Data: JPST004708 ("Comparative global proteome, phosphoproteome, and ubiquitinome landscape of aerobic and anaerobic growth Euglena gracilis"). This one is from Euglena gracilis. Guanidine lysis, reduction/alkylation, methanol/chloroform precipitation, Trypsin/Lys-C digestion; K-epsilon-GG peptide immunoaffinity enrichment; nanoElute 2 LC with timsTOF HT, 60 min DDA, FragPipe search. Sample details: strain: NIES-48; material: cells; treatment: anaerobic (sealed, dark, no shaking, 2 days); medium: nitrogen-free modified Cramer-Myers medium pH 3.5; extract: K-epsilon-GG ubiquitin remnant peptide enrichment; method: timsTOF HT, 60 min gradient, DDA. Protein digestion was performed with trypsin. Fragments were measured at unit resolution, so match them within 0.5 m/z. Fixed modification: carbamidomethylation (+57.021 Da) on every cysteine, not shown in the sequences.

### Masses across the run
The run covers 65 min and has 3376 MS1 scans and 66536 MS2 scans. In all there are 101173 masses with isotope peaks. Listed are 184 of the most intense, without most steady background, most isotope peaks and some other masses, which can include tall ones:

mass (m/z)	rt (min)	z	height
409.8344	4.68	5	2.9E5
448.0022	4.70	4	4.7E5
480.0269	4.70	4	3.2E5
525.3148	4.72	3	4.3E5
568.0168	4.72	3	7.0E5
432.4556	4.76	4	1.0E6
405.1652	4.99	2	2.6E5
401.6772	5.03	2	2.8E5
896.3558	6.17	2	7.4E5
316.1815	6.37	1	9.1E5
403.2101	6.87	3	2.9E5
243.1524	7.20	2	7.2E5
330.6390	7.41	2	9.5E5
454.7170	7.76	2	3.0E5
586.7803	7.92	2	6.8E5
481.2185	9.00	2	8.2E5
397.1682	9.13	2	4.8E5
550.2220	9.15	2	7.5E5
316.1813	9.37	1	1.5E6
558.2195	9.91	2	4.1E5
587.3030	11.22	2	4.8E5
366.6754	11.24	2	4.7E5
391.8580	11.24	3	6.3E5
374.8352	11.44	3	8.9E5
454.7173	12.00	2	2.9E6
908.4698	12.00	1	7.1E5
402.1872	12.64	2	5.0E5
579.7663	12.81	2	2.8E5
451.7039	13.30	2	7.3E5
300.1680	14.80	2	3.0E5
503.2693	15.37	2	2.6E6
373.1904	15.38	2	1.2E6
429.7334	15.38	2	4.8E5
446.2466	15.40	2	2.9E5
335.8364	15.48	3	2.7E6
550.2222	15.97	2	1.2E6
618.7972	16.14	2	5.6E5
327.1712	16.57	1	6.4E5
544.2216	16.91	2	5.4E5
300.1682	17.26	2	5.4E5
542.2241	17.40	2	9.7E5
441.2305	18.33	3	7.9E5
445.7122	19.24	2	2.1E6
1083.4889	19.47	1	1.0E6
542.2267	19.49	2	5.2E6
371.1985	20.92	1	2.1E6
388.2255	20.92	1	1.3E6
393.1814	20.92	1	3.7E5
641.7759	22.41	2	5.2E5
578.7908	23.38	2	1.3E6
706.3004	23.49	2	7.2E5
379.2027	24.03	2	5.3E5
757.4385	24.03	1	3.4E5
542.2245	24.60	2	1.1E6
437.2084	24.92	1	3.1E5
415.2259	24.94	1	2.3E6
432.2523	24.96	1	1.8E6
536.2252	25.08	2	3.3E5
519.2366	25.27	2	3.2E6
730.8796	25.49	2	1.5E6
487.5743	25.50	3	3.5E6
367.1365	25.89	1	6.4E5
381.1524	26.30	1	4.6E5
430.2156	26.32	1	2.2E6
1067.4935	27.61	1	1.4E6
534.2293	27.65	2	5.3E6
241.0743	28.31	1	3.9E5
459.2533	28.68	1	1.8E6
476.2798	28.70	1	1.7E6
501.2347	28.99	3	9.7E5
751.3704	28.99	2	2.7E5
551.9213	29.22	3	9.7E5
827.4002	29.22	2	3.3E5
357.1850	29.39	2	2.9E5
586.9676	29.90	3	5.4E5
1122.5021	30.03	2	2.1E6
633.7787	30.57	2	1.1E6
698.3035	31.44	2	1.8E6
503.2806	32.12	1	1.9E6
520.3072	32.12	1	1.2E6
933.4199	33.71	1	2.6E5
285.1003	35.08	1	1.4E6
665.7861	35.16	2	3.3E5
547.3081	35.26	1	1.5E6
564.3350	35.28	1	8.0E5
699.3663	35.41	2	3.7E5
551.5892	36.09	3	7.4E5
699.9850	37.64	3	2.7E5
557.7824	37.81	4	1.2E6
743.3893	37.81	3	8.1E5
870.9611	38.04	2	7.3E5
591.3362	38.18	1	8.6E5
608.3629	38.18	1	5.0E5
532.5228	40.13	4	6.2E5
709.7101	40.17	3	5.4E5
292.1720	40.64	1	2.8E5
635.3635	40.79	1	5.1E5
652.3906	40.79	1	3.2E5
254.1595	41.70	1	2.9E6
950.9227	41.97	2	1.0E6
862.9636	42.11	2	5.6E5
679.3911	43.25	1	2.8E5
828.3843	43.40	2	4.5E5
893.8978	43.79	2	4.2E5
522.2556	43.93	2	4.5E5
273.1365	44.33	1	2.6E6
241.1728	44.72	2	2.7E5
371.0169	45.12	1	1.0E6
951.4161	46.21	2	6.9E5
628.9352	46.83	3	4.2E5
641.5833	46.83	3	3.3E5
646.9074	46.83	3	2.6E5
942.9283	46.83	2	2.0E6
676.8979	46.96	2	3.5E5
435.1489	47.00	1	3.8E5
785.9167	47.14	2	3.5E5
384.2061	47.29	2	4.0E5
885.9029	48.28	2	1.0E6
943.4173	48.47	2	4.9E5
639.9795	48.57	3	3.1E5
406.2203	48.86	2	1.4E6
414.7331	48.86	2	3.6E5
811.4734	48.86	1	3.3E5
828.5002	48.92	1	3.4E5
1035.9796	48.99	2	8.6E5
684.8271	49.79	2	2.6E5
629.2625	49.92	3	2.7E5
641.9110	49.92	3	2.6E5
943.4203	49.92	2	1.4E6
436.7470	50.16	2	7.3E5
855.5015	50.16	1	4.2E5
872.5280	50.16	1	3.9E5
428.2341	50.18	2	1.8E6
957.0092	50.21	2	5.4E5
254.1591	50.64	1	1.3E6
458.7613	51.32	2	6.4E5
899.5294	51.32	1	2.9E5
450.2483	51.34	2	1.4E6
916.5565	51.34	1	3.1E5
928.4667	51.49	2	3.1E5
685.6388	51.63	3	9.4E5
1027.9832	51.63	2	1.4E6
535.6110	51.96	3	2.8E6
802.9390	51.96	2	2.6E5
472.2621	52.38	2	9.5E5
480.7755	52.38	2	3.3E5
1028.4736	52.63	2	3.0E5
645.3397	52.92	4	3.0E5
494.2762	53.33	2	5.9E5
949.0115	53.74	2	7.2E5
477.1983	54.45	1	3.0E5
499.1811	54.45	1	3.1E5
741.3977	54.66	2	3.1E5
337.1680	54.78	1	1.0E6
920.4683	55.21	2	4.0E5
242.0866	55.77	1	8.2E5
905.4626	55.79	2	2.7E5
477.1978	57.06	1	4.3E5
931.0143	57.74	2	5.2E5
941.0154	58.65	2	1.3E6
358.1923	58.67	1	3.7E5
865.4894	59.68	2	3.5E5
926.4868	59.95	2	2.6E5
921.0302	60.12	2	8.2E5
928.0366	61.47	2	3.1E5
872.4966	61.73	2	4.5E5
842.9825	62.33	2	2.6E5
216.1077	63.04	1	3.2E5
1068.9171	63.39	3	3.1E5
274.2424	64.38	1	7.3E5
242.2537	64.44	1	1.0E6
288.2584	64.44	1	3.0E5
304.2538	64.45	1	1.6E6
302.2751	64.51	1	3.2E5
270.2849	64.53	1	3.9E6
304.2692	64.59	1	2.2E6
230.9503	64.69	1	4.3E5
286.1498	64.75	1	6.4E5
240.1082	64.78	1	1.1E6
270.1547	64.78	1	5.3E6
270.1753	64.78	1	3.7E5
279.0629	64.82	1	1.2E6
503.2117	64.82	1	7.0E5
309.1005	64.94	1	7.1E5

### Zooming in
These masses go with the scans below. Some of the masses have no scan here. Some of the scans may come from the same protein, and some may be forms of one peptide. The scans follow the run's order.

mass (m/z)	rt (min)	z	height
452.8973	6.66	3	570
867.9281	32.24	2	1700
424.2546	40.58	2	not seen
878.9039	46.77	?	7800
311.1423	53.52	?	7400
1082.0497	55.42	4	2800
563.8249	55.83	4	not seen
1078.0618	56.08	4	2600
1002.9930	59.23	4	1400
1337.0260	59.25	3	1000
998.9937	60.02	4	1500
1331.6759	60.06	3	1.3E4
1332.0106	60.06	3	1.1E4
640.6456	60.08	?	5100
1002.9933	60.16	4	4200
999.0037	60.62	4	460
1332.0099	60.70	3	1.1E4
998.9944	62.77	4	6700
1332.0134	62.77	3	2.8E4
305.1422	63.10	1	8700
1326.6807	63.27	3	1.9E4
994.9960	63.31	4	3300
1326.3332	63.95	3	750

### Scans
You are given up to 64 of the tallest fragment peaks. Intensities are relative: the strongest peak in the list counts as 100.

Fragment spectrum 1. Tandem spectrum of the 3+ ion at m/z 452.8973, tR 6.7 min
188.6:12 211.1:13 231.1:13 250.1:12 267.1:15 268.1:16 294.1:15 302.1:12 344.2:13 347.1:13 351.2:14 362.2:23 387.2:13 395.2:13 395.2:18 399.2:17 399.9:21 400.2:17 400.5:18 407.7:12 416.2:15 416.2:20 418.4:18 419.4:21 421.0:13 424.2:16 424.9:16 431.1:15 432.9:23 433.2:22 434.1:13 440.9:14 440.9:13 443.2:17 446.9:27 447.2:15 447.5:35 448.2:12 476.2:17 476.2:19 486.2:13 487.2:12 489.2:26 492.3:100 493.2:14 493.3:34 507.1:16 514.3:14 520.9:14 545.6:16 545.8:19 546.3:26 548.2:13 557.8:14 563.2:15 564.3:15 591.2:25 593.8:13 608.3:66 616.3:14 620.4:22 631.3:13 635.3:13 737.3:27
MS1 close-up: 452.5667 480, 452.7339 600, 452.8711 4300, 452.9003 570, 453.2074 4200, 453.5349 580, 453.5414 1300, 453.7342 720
Labelled peaks: 267.1 is b2, 294.1 is y2, 362.2 is b3-H2O, 395.2 is y3, 433.2 is b7^2, 476.2 is b4-H2O, 489.2 is y8^2, 492.3 is y4, 493.2 is y4 isotope, 545.8 is y9^2, 608.3 is b5, 620.4 is y5, 737.3 is b6
Candidates, best first: {"EHINNEKPTFK": "99%"}

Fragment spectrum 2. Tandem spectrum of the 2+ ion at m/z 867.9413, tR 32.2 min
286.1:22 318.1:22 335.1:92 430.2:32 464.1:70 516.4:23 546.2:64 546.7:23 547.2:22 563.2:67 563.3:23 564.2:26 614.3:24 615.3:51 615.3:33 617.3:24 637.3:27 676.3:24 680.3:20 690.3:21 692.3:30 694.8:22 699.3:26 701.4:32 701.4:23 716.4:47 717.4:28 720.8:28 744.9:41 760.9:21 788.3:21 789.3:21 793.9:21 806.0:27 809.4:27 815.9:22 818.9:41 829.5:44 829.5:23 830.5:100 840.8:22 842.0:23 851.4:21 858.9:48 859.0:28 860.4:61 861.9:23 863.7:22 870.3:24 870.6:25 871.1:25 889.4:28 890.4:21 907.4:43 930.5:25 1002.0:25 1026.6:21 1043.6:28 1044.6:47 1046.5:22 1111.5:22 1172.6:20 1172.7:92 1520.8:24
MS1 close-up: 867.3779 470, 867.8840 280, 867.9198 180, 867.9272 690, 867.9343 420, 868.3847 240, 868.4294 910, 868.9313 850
Labelled peaks: 318.1 is y3-NH3, 335.1 is y3, 464.1 is y4, 546.2 is y5-NH3, 563.2 is y5, 615.3 is b5, 692.3 is y6, 699.3 is b6-NH3, 701.4 is b12^2 or y12-H2O^2, 716.4 is b6, 717.4 is b6 isotope, 760.9 is y13^2, 788.3 is y7-NH3, 829.5 is b7, 858.9 is precursor-H2O^2, 889.4 is y8-NH3, 890.4 is y8-NH3 isotope, 930.5 is b8, 1026.6 is b9-NH3, 1043.6 is b9, 1172.7 is b10, 1520.8 is y13
Candidates, best first: {"TLTGK[GG]TITLEVESND": "99%"}

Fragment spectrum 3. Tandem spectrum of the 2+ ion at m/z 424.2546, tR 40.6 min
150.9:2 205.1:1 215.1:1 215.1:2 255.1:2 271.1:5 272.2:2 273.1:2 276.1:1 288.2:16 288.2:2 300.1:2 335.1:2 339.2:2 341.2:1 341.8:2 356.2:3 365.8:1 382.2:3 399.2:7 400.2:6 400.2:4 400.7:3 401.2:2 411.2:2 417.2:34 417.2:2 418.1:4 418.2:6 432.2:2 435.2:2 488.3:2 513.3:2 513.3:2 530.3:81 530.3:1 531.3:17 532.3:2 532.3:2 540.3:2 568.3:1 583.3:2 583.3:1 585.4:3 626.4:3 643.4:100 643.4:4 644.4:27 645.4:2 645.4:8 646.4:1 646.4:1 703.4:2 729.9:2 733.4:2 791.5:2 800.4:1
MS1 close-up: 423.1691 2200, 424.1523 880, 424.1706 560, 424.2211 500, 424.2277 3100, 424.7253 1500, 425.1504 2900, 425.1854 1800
Labelled peaks: 271.1 is y2-NH3, 288.2 is y2, 399.2 is y3-H2O, 417.2 is y3, 530.3 is y4, 626.4 is y5-NH3, 643.4 is y5
Candidates, best first: {"GFLIELR": "90%"}

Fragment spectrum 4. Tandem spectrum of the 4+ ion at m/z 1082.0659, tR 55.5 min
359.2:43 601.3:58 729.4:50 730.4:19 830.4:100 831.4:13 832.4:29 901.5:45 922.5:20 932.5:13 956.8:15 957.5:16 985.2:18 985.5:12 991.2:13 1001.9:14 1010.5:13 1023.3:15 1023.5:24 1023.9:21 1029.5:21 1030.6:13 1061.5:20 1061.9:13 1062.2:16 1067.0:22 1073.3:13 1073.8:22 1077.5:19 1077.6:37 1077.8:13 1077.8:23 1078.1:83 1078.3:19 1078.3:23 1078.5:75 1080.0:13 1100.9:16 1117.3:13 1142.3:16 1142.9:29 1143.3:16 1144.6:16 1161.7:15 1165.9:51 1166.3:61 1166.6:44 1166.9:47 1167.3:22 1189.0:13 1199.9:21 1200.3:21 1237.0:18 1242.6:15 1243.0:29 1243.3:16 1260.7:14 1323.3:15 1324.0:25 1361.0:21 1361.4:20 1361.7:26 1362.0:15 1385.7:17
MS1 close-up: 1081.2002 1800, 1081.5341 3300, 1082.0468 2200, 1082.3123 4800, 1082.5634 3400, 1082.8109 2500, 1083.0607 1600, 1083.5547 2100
Labelled peaks: 359.2 is y3, 601.3 is y5, 729.4 is y6, 730.4 is y6 isotope, 830.4 is y7 or b8, 901.5 is y8, 922.5 is b17^2, 985.5 is b27^3, 1023.9 is b28^3, 1029.5 is y9, 1030.6 is y9 isotope, 1061.5 is b29^3, 1077.6 is precursor-H2O^4, 1144.6 is y10, 1165.9 is y31^3 or b32^3, 1199.9 is b33^3, 1260.7 is b23^2, 1361.0 is b37^3
Candidates, best first: {"AM[Oxidation]KQVAGKLKLELAQFAELEAFSQFASDLDQATQNQLAR": "90%"}

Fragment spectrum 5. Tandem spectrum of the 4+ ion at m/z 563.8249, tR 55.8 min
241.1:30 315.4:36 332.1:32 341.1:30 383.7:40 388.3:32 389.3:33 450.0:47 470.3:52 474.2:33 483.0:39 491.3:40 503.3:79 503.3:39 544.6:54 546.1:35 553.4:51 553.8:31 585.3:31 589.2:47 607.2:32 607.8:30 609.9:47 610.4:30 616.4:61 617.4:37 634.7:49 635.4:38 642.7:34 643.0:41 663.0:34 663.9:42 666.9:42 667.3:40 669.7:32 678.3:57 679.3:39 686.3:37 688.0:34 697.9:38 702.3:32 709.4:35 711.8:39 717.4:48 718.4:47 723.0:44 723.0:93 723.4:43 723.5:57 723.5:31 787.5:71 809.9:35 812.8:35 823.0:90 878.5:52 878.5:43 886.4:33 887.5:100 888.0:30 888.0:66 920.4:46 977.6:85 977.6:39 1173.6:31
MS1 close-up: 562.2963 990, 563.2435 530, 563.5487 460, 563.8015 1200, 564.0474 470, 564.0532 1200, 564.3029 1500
Labelled peaks: 388.3 is y3, 503.3 is y4, 553.4 is y9^2, 607.2 is b5, 609.9 is y10^2, 616.4 is y5, 666.9 is y11^2, 678.3 is b6, 723.0 is y12^2, 787.5 is y13^2, 823.0 is y14^2, 887.5 is y15^2, 920.4 is b8, 977.6 is y8
Candidates, best first: {"TFTQEAELLLKFTIIDLKK isolated at M+1": "90%"}

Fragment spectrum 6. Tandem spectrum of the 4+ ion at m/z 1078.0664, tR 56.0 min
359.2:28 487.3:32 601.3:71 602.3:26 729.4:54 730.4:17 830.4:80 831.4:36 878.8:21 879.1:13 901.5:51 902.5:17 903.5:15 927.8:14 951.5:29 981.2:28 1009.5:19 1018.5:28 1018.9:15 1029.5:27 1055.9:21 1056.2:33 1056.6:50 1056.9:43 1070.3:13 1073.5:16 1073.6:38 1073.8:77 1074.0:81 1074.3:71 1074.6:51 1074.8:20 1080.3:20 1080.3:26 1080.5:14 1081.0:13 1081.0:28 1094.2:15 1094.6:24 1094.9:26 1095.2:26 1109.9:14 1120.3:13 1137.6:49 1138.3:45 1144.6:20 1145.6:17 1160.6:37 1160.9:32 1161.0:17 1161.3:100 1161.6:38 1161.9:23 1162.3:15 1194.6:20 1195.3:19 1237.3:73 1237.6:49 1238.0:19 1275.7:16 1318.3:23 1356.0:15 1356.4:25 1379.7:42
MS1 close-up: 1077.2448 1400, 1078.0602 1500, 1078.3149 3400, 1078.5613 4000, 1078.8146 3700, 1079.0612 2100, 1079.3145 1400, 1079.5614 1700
Relative to scan 4, the neutral mass is about 16.00 Da lighter. The peaks in common include scan 4's y3, y5, y6, y8, y9 and y10. Moved by the same mass, divided by the ion's charge: that scan's b28^3 to 1018.5, b33^3 to 1194.6.
Labelled peaks: 359.2 is y3, 487.3 is y4, 601.3 is y5, 602.3 is y5 isotope, 729.4 is y6, 730.4 is y6 isotope, 830.4 is y7, 831.4 is y7 isotope, 879.1 is b16^2, 901.5 is y8, 902.5 is y8 isotope, 1018.5 is b28^3, 1029.5 is y9, 1056.2 is y19^2, 1073.8 is precursor-H2O^4, 1094.6 is b30^3, 1144.6 is y10, 1145.6 is y10 isotope, 1160.6 is b32^3, 1194.6 is b33^3, 1237.3 is b34^3
Candidates, best first: {"AMKQVAGKLKLELAQFAELEAFSQFASDLDQATQNQLAR": "90%"}

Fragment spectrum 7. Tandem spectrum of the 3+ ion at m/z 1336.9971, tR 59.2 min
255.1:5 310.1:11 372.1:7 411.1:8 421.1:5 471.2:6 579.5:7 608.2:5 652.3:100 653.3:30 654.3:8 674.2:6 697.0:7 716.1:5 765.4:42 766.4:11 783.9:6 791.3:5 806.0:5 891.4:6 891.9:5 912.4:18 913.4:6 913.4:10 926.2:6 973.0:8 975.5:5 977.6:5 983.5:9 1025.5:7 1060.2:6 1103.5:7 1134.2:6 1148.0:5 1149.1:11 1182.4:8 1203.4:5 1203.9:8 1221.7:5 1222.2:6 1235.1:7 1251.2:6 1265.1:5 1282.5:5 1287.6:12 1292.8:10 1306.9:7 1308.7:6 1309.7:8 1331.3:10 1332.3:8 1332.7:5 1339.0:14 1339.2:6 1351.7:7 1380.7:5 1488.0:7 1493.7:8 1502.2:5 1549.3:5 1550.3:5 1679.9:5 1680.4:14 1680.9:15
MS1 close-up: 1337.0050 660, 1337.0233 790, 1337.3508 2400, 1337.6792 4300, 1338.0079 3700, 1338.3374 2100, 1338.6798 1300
Labelled peaks: 310.1 is y2, 652.3 is y5, 653.3 is y5 isotope, 674.2 is b6-H2O, 765.4 is y6, 766.4 is y6 isotope, 791.3 is b17^2, 891.4 is b9, 912.4 is y7, 913.4 is y7 isotope, 973.0 is y17^2, 983.5 is b22^2, 1025.5 is y8, 1306.9 is y25^2, 1308.7 is y11, 1331.3 is precursor-H2O^3, 1493.7 is b16-NH3, 1549.3 is b33^2
Candidates, best first: {"EM[Oxidation]QSEAGAAGALHGALAAGAIATTFTASQGLLLM[Oxidation]IPNMYK": "90%"}

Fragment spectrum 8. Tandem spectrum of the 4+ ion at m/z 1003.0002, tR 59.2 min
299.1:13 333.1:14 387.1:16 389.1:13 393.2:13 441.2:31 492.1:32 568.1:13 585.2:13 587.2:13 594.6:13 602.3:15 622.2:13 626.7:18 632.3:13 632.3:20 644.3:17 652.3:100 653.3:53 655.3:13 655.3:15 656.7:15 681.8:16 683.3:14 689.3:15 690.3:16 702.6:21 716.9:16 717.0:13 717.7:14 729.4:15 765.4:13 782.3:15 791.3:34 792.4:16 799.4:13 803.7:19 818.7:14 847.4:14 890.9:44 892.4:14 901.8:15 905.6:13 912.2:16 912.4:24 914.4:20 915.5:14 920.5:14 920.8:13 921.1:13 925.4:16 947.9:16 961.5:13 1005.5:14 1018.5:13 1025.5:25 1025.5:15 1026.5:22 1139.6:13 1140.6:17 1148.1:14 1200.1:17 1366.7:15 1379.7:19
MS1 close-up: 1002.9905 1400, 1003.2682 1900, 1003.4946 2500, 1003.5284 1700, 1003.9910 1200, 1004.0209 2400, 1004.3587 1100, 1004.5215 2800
Same neutral mass as scan 7, in a different charge state and at about the same time. Shared peaks include scan 7's b17^2, y5, y6, y7 and y8.
Labelled peaks: 387.1 is b3-H2O, 441.2 is y3, 492.1 is b4, 652.3 is y5, 653.3 is y5 isotope, 765.4 is y6, 791.3 is b17^2, 890.9 is b20^2, 912.4 is y7, 947.9 is b21^2, 1025.5 is y8, 1379.7 is b30^2
Candidates, best first: {"EM[Oxidation]QSEAGAAGALHGALAAGAIATTFTASQGLLLM[Oxidation]IPNMYK": "85%"}

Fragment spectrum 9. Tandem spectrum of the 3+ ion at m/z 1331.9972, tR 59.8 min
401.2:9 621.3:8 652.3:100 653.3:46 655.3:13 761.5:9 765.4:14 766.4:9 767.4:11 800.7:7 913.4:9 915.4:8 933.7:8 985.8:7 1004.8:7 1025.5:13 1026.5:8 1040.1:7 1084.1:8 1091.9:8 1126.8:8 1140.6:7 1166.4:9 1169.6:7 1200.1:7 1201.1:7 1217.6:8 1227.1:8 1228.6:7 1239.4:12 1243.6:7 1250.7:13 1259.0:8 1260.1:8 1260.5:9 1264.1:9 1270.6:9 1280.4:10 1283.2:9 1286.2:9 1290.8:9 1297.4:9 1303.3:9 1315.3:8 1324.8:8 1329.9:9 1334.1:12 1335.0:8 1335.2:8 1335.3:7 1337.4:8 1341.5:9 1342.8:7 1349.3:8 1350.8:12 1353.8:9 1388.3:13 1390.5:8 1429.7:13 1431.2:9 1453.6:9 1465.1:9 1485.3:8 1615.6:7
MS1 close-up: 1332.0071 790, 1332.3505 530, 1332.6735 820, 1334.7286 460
Labelled peaks: 652.3 is y5, 653.3 is y5 isotope, 765.4 is y6, 766.4 is y6 isotope, 915.4 is b10-NH3, 1025.5 is y8, 1026.5 is y8 isotope, 1140.6 is b25-H2O^2, 1200.1 is b26^2, 1250.7 is y24^2, 1270.6 is b28-NH3^2 or b28-H2O^2, 1290.8 is y11-H2O, 1342.8 is y26^2, 1485.3 is b32^2, 1615.6 is b34^2
Candidates, best first: {"EMQSEAGAAGALHGALAAGAIATTFTASQ[Deamidated]GLLLM[Oxidation]IPNMYK": "25%", "EMQSEAGAAGALHGALAAGAIATTFTASQGLLLM[Oxidation]IPN[Deamidated]MYK": "15%", "EMQSEAGAAGALHGALAAGAIATTFTASQGLLLM[Oxidation]IPNMYK isolated at M+1": "10%"}

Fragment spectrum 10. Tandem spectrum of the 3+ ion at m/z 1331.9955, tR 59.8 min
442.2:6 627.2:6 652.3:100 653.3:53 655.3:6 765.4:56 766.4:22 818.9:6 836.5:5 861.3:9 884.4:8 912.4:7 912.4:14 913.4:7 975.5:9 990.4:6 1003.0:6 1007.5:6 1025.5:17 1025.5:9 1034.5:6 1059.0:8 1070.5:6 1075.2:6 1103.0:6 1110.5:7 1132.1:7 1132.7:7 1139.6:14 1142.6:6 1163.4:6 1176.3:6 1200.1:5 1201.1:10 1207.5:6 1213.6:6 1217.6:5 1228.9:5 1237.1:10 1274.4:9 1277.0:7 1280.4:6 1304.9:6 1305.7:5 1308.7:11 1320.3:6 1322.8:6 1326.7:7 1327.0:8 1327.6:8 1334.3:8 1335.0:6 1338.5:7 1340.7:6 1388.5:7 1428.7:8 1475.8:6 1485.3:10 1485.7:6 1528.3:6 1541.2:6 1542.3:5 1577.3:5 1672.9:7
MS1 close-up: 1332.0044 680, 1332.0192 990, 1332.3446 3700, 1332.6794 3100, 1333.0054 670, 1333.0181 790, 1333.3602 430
Relative to scan 7, this peptide measures about 15.00 Da lighter. Recurring here: that scan's y5, y6, y7, y8 and y11.
Labelled peaks: 627.2 is b13^2, 652.3 is y5, 653.3 is y5 isotope, 765.4 is y6, 766.4 is y6 isotope, 818.9 is b18^2, 912.4 is y7, 913.4 is y7 isotope, 975.5 is b22^2 or a11, 1007.5 is y8-H2O, 1025.5 is y8, 1059.0 is y19^2, 1200.1 is b26^2, 1308.7 is y11, 1428.7 is b31^2, 1485.3 is b32^2
Candidates, best first: {"EMQSEAGAAGALHGALAAGAIATTFTASQ[Deamidated]GLLLM[Oxidation]IPNMYK": "50%", "EMQSEAGAAGALHGALAAGAIATTFTASQGLLLM[Oxidation]IPNMYK isolated at M+1": "20%", "EMQ[Deamidated]SEAGAAGALHGALAAGAIATTFTASQGLLLM[Oxidation]IPNMYK": "5%"}

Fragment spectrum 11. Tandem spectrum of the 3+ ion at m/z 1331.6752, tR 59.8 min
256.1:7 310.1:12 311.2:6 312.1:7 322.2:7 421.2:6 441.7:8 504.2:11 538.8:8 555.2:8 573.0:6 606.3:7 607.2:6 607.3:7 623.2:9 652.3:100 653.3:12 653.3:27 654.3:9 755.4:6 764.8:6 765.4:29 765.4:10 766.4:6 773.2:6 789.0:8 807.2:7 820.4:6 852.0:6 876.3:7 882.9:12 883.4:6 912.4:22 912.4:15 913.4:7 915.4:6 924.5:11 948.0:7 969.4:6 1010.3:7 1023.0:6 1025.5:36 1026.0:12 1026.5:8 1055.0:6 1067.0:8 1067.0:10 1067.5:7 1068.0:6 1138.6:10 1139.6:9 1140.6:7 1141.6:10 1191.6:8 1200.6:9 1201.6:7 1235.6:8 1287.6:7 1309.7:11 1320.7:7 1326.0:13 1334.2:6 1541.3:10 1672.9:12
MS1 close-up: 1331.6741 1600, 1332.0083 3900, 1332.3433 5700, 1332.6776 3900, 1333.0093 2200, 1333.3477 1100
Relative to scan 7, this peptide measures about 15.97 Da lighter. The peaks in common include that scan's y2, y5, y6, y7 and y8. Moved by the same mass, divided by the ion's charge: scan 7's b33^2 to 1541.3.
Labelled peaks: 310.1 is y2, 555.2 is y4, 652.3 is y5, 653.3 is y5 isotope, 765.4 is y6, 882.9 is b20^2, 912.4 is y7, 915.4 is b10-NH3, 1023.0 is y18^2, 1025.5 is y8, 1026.0 is b23^2, 1067.0 is b24-H2O^2, 1138.6 is y9, 1139.6 is y9 isotope, 1191.6 is b26-NH3^2 or b26-H2O^2, 1326.0 is precursor-H2O^3, 1541.3 is b33^2
Candidates, best first: {"EMQSEAGAAGALHGALAAGAIATTFTASQGLLLM[Oxidation]IPNMYK": "90%"}

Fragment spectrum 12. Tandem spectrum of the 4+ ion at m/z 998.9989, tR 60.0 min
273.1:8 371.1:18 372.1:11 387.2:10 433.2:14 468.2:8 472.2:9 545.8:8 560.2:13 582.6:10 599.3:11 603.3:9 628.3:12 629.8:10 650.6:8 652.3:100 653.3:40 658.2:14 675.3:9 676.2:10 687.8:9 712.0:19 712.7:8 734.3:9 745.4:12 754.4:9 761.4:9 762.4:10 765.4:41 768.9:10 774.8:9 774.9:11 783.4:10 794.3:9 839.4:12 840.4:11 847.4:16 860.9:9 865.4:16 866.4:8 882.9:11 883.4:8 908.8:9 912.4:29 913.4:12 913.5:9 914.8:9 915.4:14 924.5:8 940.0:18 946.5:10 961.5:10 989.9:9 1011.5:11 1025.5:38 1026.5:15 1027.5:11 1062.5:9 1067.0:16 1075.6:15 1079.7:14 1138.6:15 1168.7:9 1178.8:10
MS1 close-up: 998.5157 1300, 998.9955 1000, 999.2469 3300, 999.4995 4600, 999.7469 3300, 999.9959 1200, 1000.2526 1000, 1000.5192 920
The same neutral mass as scan 11, in a different charge state and at about the same time. The peaks in common include scan 11's b20^2, y5, y6, y7, y8 and y9.
Labelled peaks: 371.1 is b3-H2O, 652.3 is y5, 653.3 is y5 isotope, 658.2 is b6-H2O, 676.2 is b6, 762.4 is y13^2, 765.4 is y6, 783.4 is b17^2, 847.4 is b19^2 or a9, 882.9 is b20^2, 912.4 is y7, 913.4 is y7 isotope, 940.0 is b21^2, 1025.5 is y8, 1026.5 is y8 isotope, 1067.0 is b24-H2O^2, 1138.6 is y9
Candidates, best first: {"EMQSEAGAAGALHGALAAGAIATTFTASQGLLLM[Oxidation]IPNMYK": "90%"}

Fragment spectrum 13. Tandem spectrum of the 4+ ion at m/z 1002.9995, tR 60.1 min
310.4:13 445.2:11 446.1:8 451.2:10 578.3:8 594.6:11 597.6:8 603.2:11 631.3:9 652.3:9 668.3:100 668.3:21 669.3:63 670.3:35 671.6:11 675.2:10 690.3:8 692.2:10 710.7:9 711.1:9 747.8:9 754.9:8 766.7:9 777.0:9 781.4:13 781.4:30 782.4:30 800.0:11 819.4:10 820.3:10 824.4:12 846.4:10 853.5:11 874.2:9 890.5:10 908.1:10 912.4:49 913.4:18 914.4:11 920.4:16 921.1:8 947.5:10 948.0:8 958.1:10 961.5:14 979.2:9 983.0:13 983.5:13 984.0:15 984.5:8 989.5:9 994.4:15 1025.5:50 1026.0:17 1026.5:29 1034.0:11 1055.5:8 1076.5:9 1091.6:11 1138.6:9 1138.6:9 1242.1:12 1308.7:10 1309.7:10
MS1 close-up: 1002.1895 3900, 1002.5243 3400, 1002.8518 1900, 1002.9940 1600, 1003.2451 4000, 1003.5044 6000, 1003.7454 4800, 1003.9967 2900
The same neutral mass as scan 7, in a different charge state. A modification may sit on another residue here, which would move the fragments between the two sites. The peaks in common include scan 7's b22^2, y7, y8 and y11.
Labelled peaks: 603.2 is b5-H2O, 668.3 is y5, 675.2 is b6-NH3, 692.2 is b6, 781.4 is y6, 912.4 is y7, 913.4 is y7 isotope, 947.5 is b21^2, 983.0 is b22^2, 1025.5 is y8, 1034.0 is b23^2, 1138.6 is y9, 1308.7 is y11, 1309.7 is y11 isotope
Candidates, best first: {"EM[Oxidation]QSEAGAAGALHGALAAGAIATTFTASQGLLLMIPNM[Oxidation]YK": "85%"}

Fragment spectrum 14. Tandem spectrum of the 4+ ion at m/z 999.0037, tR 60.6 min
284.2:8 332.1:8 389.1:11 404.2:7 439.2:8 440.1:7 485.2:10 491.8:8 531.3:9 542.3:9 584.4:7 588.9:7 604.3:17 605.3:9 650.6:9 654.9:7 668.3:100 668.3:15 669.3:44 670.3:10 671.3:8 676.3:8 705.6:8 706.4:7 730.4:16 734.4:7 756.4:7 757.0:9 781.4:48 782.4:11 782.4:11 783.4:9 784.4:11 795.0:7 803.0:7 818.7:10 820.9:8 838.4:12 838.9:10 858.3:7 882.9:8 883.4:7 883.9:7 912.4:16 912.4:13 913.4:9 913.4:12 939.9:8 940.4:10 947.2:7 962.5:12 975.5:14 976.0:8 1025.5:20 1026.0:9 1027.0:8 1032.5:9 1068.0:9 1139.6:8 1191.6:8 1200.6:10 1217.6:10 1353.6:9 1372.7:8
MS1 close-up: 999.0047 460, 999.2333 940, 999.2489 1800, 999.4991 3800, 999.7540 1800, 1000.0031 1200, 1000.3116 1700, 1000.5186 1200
Same neutral mass as scan 11, in a different charge state. A modification may sit on another residue here, which would move the fragments between the two sites. Shared peaks include that scan's b20^2, y7 and y8.
Labelled peaks: 389.1 is b3, 439.2 is y3-H2O, 654.9 is y11^2, 668.3 is y5, 676.3 is b6, 781.4 is y6, 782.4 is y6 isotope, 858.3 is b9-NH3, 882.9 is b20^2, 912.4 is y7, 939.9 is b21^2, 975.5 is b22^2 or a11, 1025.5 is y8, 1353.6 is a15
Candidates, best first: {"EMQSEAGAAGALHGALAAGAIATTFTASQGLLLMIPNM[Oxidation]YK": "90%"}

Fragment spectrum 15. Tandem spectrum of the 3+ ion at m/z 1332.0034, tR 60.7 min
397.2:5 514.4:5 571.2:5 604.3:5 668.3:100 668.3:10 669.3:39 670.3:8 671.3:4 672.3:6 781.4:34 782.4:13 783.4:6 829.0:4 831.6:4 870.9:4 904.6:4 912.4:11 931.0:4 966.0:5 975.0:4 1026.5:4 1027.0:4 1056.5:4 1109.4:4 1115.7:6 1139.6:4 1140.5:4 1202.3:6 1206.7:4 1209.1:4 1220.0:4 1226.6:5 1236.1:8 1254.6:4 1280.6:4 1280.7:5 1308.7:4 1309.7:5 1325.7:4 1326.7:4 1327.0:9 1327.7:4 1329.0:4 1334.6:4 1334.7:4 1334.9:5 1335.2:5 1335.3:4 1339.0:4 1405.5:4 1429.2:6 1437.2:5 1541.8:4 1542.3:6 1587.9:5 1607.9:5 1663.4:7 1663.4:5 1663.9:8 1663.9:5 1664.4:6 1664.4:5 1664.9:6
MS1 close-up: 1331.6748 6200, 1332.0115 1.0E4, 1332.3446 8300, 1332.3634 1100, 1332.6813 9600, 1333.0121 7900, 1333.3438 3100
Labelled peaks: 571.2 is y4, 668.3 is y5, 781.4 is y6, 782.4 is y6 isotope, 912.4 is y7, 975.0 is b22^2, 1308.7 is y11, 1663.4 is b35^2
Candidates, best first: {"EMQSEAGAAGALHGALAAGAIATTFTASQGLLLMIPNM[Oxidation]YK isolated at M+1": "25%", "EMQSEAGAAGALHGALAAGAIATTFTASQGLLLMIPN[Deamidated]M[Oxidation]YK": "15%", "EMQSEAGAAGALHGALAAGAIATTFTASQ[Deamidated]GLLLMIPNM[Oxidation]YK": "5%"}

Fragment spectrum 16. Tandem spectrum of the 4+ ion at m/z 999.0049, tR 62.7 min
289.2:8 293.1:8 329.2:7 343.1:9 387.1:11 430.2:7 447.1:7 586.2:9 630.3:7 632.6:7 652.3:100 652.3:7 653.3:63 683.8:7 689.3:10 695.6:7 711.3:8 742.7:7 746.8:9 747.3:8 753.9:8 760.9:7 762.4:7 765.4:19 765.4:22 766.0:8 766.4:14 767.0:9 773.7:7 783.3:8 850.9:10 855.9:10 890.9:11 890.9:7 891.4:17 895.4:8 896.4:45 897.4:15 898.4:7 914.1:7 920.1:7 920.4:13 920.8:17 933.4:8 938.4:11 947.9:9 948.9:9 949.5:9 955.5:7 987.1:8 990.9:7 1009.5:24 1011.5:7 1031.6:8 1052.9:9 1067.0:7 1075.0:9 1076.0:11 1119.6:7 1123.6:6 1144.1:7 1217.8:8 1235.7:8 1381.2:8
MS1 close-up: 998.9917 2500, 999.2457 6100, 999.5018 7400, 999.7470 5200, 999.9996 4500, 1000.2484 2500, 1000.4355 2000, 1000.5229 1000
Relative to scan 13, the neutral mass is about 15.98 Da lighter. The peaks in common include scan 13's b21^2. Shifted by that mass: scan 13's y5 to 652.3, y6 to 765.4, y7 to 896.4, y8 to 1009.5.
Labelled peaks: 293.1 is y2-NH3, 387.1 is b3-H2O, 652.3 is y5, 747.3 is y6-H2O, 765.4 is y6, 855.9 is b19^2, 890.9 is b20^2, 896.4 is y7, 897.4 is y7 isotope, 914.1 is y16^2, 938.4 is b21-H2O^2, 947.9 is b21^2, 1009.5 is y8, 1075.0 is b24-H2O^2, 1235.7 is y10
Candidates, best first: {"EM[Oxidation]QSEAGAAGALHGALAAGAIATTFTASQGLLLMIPNMYK": "90%"}

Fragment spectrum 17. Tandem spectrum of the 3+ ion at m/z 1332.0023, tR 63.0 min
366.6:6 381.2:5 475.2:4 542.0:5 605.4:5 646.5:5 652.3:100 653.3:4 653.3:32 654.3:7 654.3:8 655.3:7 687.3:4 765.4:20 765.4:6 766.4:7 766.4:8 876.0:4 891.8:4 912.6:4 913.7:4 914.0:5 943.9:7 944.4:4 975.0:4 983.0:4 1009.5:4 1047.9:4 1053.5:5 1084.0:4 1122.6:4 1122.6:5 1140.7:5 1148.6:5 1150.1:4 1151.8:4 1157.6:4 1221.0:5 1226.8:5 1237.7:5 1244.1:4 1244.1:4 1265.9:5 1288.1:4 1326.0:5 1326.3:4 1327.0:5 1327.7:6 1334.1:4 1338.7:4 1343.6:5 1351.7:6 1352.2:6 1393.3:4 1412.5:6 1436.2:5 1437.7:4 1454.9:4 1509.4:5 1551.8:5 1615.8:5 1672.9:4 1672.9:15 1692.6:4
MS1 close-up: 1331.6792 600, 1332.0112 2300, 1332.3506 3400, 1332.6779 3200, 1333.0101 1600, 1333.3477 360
Labelled peaks: 652.3 is y5, 653.3 is y5 isotope, 765.4 is y6, 983.0 is b22^2, 1009.5 is y8, 1084.0 is b24^2, 1122.6 is y9, 1157.6 is b25^2, 1436.2 is b31^2, 1551.8 is y31^2
Candidates, best first: {"EM[Oxidation]QSEAGAAGALHGALAAGAIATTFTASQGLLLMIPNMYK isolated at M+1": "90%"}

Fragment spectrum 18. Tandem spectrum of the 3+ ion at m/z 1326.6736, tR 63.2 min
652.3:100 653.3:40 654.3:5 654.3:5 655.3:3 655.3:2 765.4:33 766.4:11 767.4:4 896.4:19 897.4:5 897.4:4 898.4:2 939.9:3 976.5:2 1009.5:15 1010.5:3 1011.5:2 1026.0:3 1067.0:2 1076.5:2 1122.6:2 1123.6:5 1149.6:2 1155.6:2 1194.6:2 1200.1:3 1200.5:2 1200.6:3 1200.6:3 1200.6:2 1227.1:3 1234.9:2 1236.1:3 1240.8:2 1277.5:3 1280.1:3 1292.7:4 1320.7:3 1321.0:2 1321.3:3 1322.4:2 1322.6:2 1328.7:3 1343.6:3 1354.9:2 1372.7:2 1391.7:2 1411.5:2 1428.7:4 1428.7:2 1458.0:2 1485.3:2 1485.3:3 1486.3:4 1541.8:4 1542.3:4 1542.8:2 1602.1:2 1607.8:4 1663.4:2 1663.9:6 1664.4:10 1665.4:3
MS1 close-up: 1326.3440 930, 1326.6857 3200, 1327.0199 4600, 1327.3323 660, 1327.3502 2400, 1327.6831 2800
Against scan 12, this peptide measures about 14.97 Da lighter. The peaks in common include scan 12's b21^2, y5 and y6.
Labelled peaks: 652.3 is y5, 653.3 is y5 isotope, 765.4 is y6, 766.4 is y6 isotope, 896.4 is y7, 897.4 is y7 isotope, 939.9 is b21^2, 1009.5 is y8, 1010.5 is y8 isotope, 1026.0 is b23^2, 1122.6 is y9, 1200.6 is b26^2, 1236.1 is b27^2, 1292.7 is y11, 1343.6 is b29^2, 1428.7 is b31^2, 1485.3 is b32^2, 1541.8 is b33^2, 1663.9 is b35^2
Candidates, best first: {"EMQ[Deamidated]SEAGAAGALHGALAAGAIATTFTASQGLLLMIPNMYK": "55%", "EMQSEAGAAGALHGALAAGAIATTFTASQ[Deamidated]GLLLMIPNMYK": "10%"}

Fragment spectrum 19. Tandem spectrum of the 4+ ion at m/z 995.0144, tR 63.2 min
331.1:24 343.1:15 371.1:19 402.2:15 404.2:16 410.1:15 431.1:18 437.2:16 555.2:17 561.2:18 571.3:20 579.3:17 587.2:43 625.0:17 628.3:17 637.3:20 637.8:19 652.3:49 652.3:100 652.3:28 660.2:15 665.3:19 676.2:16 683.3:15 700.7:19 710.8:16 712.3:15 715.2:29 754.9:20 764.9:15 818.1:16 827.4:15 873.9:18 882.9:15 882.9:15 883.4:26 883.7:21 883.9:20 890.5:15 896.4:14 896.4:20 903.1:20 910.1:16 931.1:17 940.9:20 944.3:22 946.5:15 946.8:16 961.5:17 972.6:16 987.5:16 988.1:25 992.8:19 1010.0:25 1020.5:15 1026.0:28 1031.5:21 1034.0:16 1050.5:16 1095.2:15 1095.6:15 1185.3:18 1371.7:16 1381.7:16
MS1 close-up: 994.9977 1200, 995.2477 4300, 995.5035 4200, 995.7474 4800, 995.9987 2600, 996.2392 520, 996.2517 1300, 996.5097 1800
Against scan 12, the neutral mass is about 15.94 Da lighter. Shared peaks include that scan's b6, b20^2 and y5. Moved by the same mass: scan 12's y7 to 896.4.
Labelled peaks: 371.1 is b3-H2O, 555.2 is y4, 587.2 is b5-H2O, 652.3 is y5, 676.2 is b6, 715.2 is b7-H2O, 873.9 is b20-H2O^2, 883.4 is b20^2, 896.4 is y7, 1026.0 is b23^2, 1050.5 is y19^2, 1371.7 is b30^2, 1381.7 is b15
Candidates, best first: {"EMQSEAGAAGALHGALAAGAIATTFTASQGLLLMIPNMYK": "90%"}

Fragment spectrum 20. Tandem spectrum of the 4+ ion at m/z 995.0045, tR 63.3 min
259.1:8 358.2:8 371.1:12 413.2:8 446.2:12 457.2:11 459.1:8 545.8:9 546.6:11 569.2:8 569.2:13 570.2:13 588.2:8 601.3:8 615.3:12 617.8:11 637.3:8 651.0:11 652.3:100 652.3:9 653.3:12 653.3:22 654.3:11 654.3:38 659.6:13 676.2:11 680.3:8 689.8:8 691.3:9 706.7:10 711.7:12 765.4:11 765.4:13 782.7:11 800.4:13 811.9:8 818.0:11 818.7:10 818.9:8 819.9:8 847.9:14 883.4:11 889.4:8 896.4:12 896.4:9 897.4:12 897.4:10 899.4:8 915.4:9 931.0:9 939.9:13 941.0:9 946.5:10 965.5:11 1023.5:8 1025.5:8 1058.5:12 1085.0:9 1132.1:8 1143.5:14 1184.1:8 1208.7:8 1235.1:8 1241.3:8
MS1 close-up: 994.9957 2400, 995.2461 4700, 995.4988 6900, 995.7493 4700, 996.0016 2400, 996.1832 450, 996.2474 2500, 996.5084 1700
Same precursor as scan 19 and at about the same time. Shared peaks include that scan's b6, b20^2, y5 and y7.
Labelled peaks: 371.1 is b3-H2O, 459.1 is b4-NH3, 588.2 is b5-NH3, 652.3 is y5, 676.2 is b6, 691.3 is b15^2, 765.4 is y6, 883.4 is b20^2, 896.4 is y7, 939.9 is b21^2, 1025.5 is b23^2
Candidates, best first: {"EMQSEAGAAGALHGALAAGAIATTFTASQGLLLMIPNMYK": "90%"}

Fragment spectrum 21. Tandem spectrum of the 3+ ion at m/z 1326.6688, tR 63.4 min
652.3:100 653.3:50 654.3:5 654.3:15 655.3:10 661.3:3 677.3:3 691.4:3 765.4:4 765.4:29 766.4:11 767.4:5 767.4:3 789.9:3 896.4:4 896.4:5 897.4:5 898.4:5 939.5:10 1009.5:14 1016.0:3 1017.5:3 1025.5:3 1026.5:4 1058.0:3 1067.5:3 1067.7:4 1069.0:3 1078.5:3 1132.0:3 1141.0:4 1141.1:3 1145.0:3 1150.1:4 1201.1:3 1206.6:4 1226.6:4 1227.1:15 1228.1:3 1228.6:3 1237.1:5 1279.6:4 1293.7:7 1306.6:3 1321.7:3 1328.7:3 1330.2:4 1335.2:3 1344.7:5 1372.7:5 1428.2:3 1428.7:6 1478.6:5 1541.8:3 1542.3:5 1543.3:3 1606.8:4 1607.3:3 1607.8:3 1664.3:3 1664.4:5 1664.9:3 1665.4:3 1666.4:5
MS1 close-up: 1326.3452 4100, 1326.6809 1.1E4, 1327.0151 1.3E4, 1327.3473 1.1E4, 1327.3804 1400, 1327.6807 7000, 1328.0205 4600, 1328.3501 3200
Labelled peaks: 652.3 is y5, 653.3 is y5 isotope, 765.4 is y6, 766.4 is y6 isotope, 789.9 is y14^2, 896.4 is y7, 939.5 is b21^2, 1009.5 is y8, 1025.5 is b23^2, 1206.6 is y23^2, 1428.2 is b31^2, 1606.8 is b34^2
Candidates, best first: {"EMQSEAGAAGALHGALAAGAIATTFTASQGLLLMIPNMYK isolated at M+1": "60%", "EMQ[Deamidated]SEAGAAGALHGALAAGAIATTFTASQGLLLMIPNMYK": "15%", "EMQSEAGAAGALHGALAAGAIATTFTASQ[Deamidated]GLLLMIPNMYK": "5%"}

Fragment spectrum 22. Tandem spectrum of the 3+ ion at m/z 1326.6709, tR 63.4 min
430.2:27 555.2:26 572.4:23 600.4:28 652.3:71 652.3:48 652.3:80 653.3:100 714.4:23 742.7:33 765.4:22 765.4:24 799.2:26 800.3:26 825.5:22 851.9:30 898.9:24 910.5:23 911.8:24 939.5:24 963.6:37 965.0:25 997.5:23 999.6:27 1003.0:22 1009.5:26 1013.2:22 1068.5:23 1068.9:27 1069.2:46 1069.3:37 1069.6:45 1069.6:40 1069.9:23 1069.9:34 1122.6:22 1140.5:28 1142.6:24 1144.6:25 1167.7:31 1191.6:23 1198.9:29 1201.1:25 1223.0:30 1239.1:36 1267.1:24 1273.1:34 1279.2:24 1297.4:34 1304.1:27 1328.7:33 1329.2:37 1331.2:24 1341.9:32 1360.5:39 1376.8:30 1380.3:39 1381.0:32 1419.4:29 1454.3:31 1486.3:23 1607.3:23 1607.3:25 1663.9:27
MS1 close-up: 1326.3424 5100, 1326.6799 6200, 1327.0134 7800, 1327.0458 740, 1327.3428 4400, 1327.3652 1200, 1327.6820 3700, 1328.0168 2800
Labelled peaks: 555.2 is y4, 652.3 is y5, 765.4 is y6, 939.5 is b21^2, 965.0 is y17^2, 1009.5 is y8, 1122.6 is y9, 1140.5 is b25-H2O^2, 1279.2 is b28^2, 1607.3 is b34^2, 1663.9 is b35^2 or y15-NH3
Candidates, best first: {"EMQSEAGAAGALHGALAAGAIATTFTASQ[Deamidated]GLLLMIPNMYK": "35%", "EMQSEAGAAGALHGALAAGAIATTFTASQGLLLMIPNMYK isolated at M+1": "20%"}

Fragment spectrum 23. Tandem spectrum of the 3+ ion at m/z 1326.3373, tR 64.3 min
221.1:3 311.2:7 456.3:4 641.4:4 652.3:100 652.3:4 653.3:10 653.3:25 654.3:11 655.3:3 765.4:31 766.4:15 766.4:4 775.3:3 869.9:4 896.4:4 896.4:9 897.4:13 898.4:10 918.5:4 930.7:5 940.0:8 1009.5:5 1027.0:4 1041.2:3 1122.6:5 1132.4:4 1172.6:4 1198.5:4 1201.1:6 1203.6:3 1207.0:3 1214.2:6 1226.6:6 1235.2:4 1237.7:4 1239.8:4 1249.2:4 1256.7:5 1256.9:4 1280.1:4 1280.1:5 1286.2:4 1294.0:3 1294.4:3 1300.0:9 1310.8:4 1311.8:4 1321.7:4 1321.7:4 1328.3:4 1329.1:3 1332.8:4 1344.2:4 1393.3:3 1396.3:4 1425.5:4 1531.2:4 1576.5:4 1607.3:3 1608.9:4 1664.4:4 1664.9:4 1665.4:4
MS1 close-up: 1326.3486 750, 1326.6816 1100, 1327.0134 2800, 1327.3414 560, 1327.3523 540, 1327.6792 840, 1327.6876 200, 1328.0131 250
Same neutral mass as scan 20, at another charge. The peaks in common include scan 20's y5, y6 and y7.
Labelled peaks: 221.1 is y3^2, 652.3 is y5, 765.4 is y6, 766.4 is y6 isotope, 896.4 is y7, 1009.5 is y8, 1122.6 is y9, 1226.6 is b27-H2O^2
Candidates, best first: {"EMQSEAGAAGALHGALAAGAIATTFTASQGLLLMIPNMYK": "90%"}

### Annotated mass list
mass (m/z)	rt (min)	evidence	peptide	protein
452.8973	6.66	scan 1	EHINNEKPTFK	atpA
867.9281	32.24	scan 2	TLTGK[GG]TITLEVESND	Ubiquitin-ribosomal protein eL40 fusion protein (A0A7L5NVQ0)
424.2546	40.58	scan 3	GFLIELR	atpA
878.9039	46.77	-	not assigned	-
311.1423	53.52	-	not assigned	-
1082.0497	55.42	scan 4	AM[Oxidation]KQVAGKLKLELAQFAELEAFSQFASDLDQATQNQLAR	atpA
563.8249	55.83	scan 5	TFTQEAELLLKFTIIDLKK isolated at M+1	atpA
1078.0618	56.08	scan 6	AMKQVAGKLKLELAQFAELEAFSQFASDLDQATQNQLAR	atpA
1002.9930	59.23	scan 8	EM[Oxidation]QSEAGAAGALHGALAAGAIATTFTASQGLLLM[Oxidation]IPNMYK	PNO
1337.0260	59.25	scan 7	EM[Oxidation]QSEAGAAGALHGALAAGAIATTFTASQGLLLM[Oxidation]IPNMYK	PNO
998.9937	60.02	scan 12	EMQSEAGAAGALHGALAAGAIATTFTASQGLLLM[Oxidation]IPNMYK	PNO
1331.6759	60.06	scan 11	EMQSEAGAAGALHGALAAGAIATTFTASQGLLLM[Oxidation]IPNMYK	PNO
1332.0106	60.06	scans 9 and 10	EMQSEAGAAGALHGALAAGAIATTFTASQ[Deamidated]GLLLM[Oxidation]IPNMYK (uncertain)	PNO, if the peptide is right
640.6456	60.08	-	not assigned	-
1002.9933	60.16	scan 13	EM[Oxidation]QSEAGAAGALHGALAAGAIATTFTASQGLLLMIPNM[Oxidation]YK	PNO
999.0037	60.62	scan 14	EMQSEAGAAGALHGALAAGAIATTFTASQGLLLMIPNM[Oxidation]YK	PNO
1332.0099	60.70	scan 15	EMQSEAGAAGALHGALAAGAIATTFTASQGLLLMIPNM[Oxidation]YK isolated at M+1 (only a guess)	PNO, if the peptide is right
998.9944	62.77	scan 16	EM[Oxidation]QSEAGAAGALHGALAAGAIATTFTASQGLLLMIPNMYK	PNO
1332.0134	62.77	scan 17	EM[Oxidation]QSEAGAAGALHGALAAGAIATTFTASQGLLLMIPNMYK isolated at M+1	PNO
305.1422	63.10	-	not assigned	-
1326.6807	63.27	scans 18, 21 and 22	EMQSEAGAAGALHGALAAGAIATTFTASQGLLLMIPNMYK isolated at M+1 (uncertain)	PNO, if the peptide is right
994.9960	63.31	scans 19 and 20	EMQSEAGAAGALHGALAAGAIATTFTASQGLLLMIPNMYK	PNO
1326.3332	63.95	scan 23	EMQSEAGAAGALHGALAAGAIATTFTASQGLLLMIPNMYK	PNO

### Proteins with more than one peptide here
- Scans 1, 3, 4, 5 and 6: 4 peptides of ATP synthase subunit alpha, chloroplastic (atpA, P30392, Euglena gracilis). These scans cover residues 375-413, 456-473 and 481-499 of its 506 residues.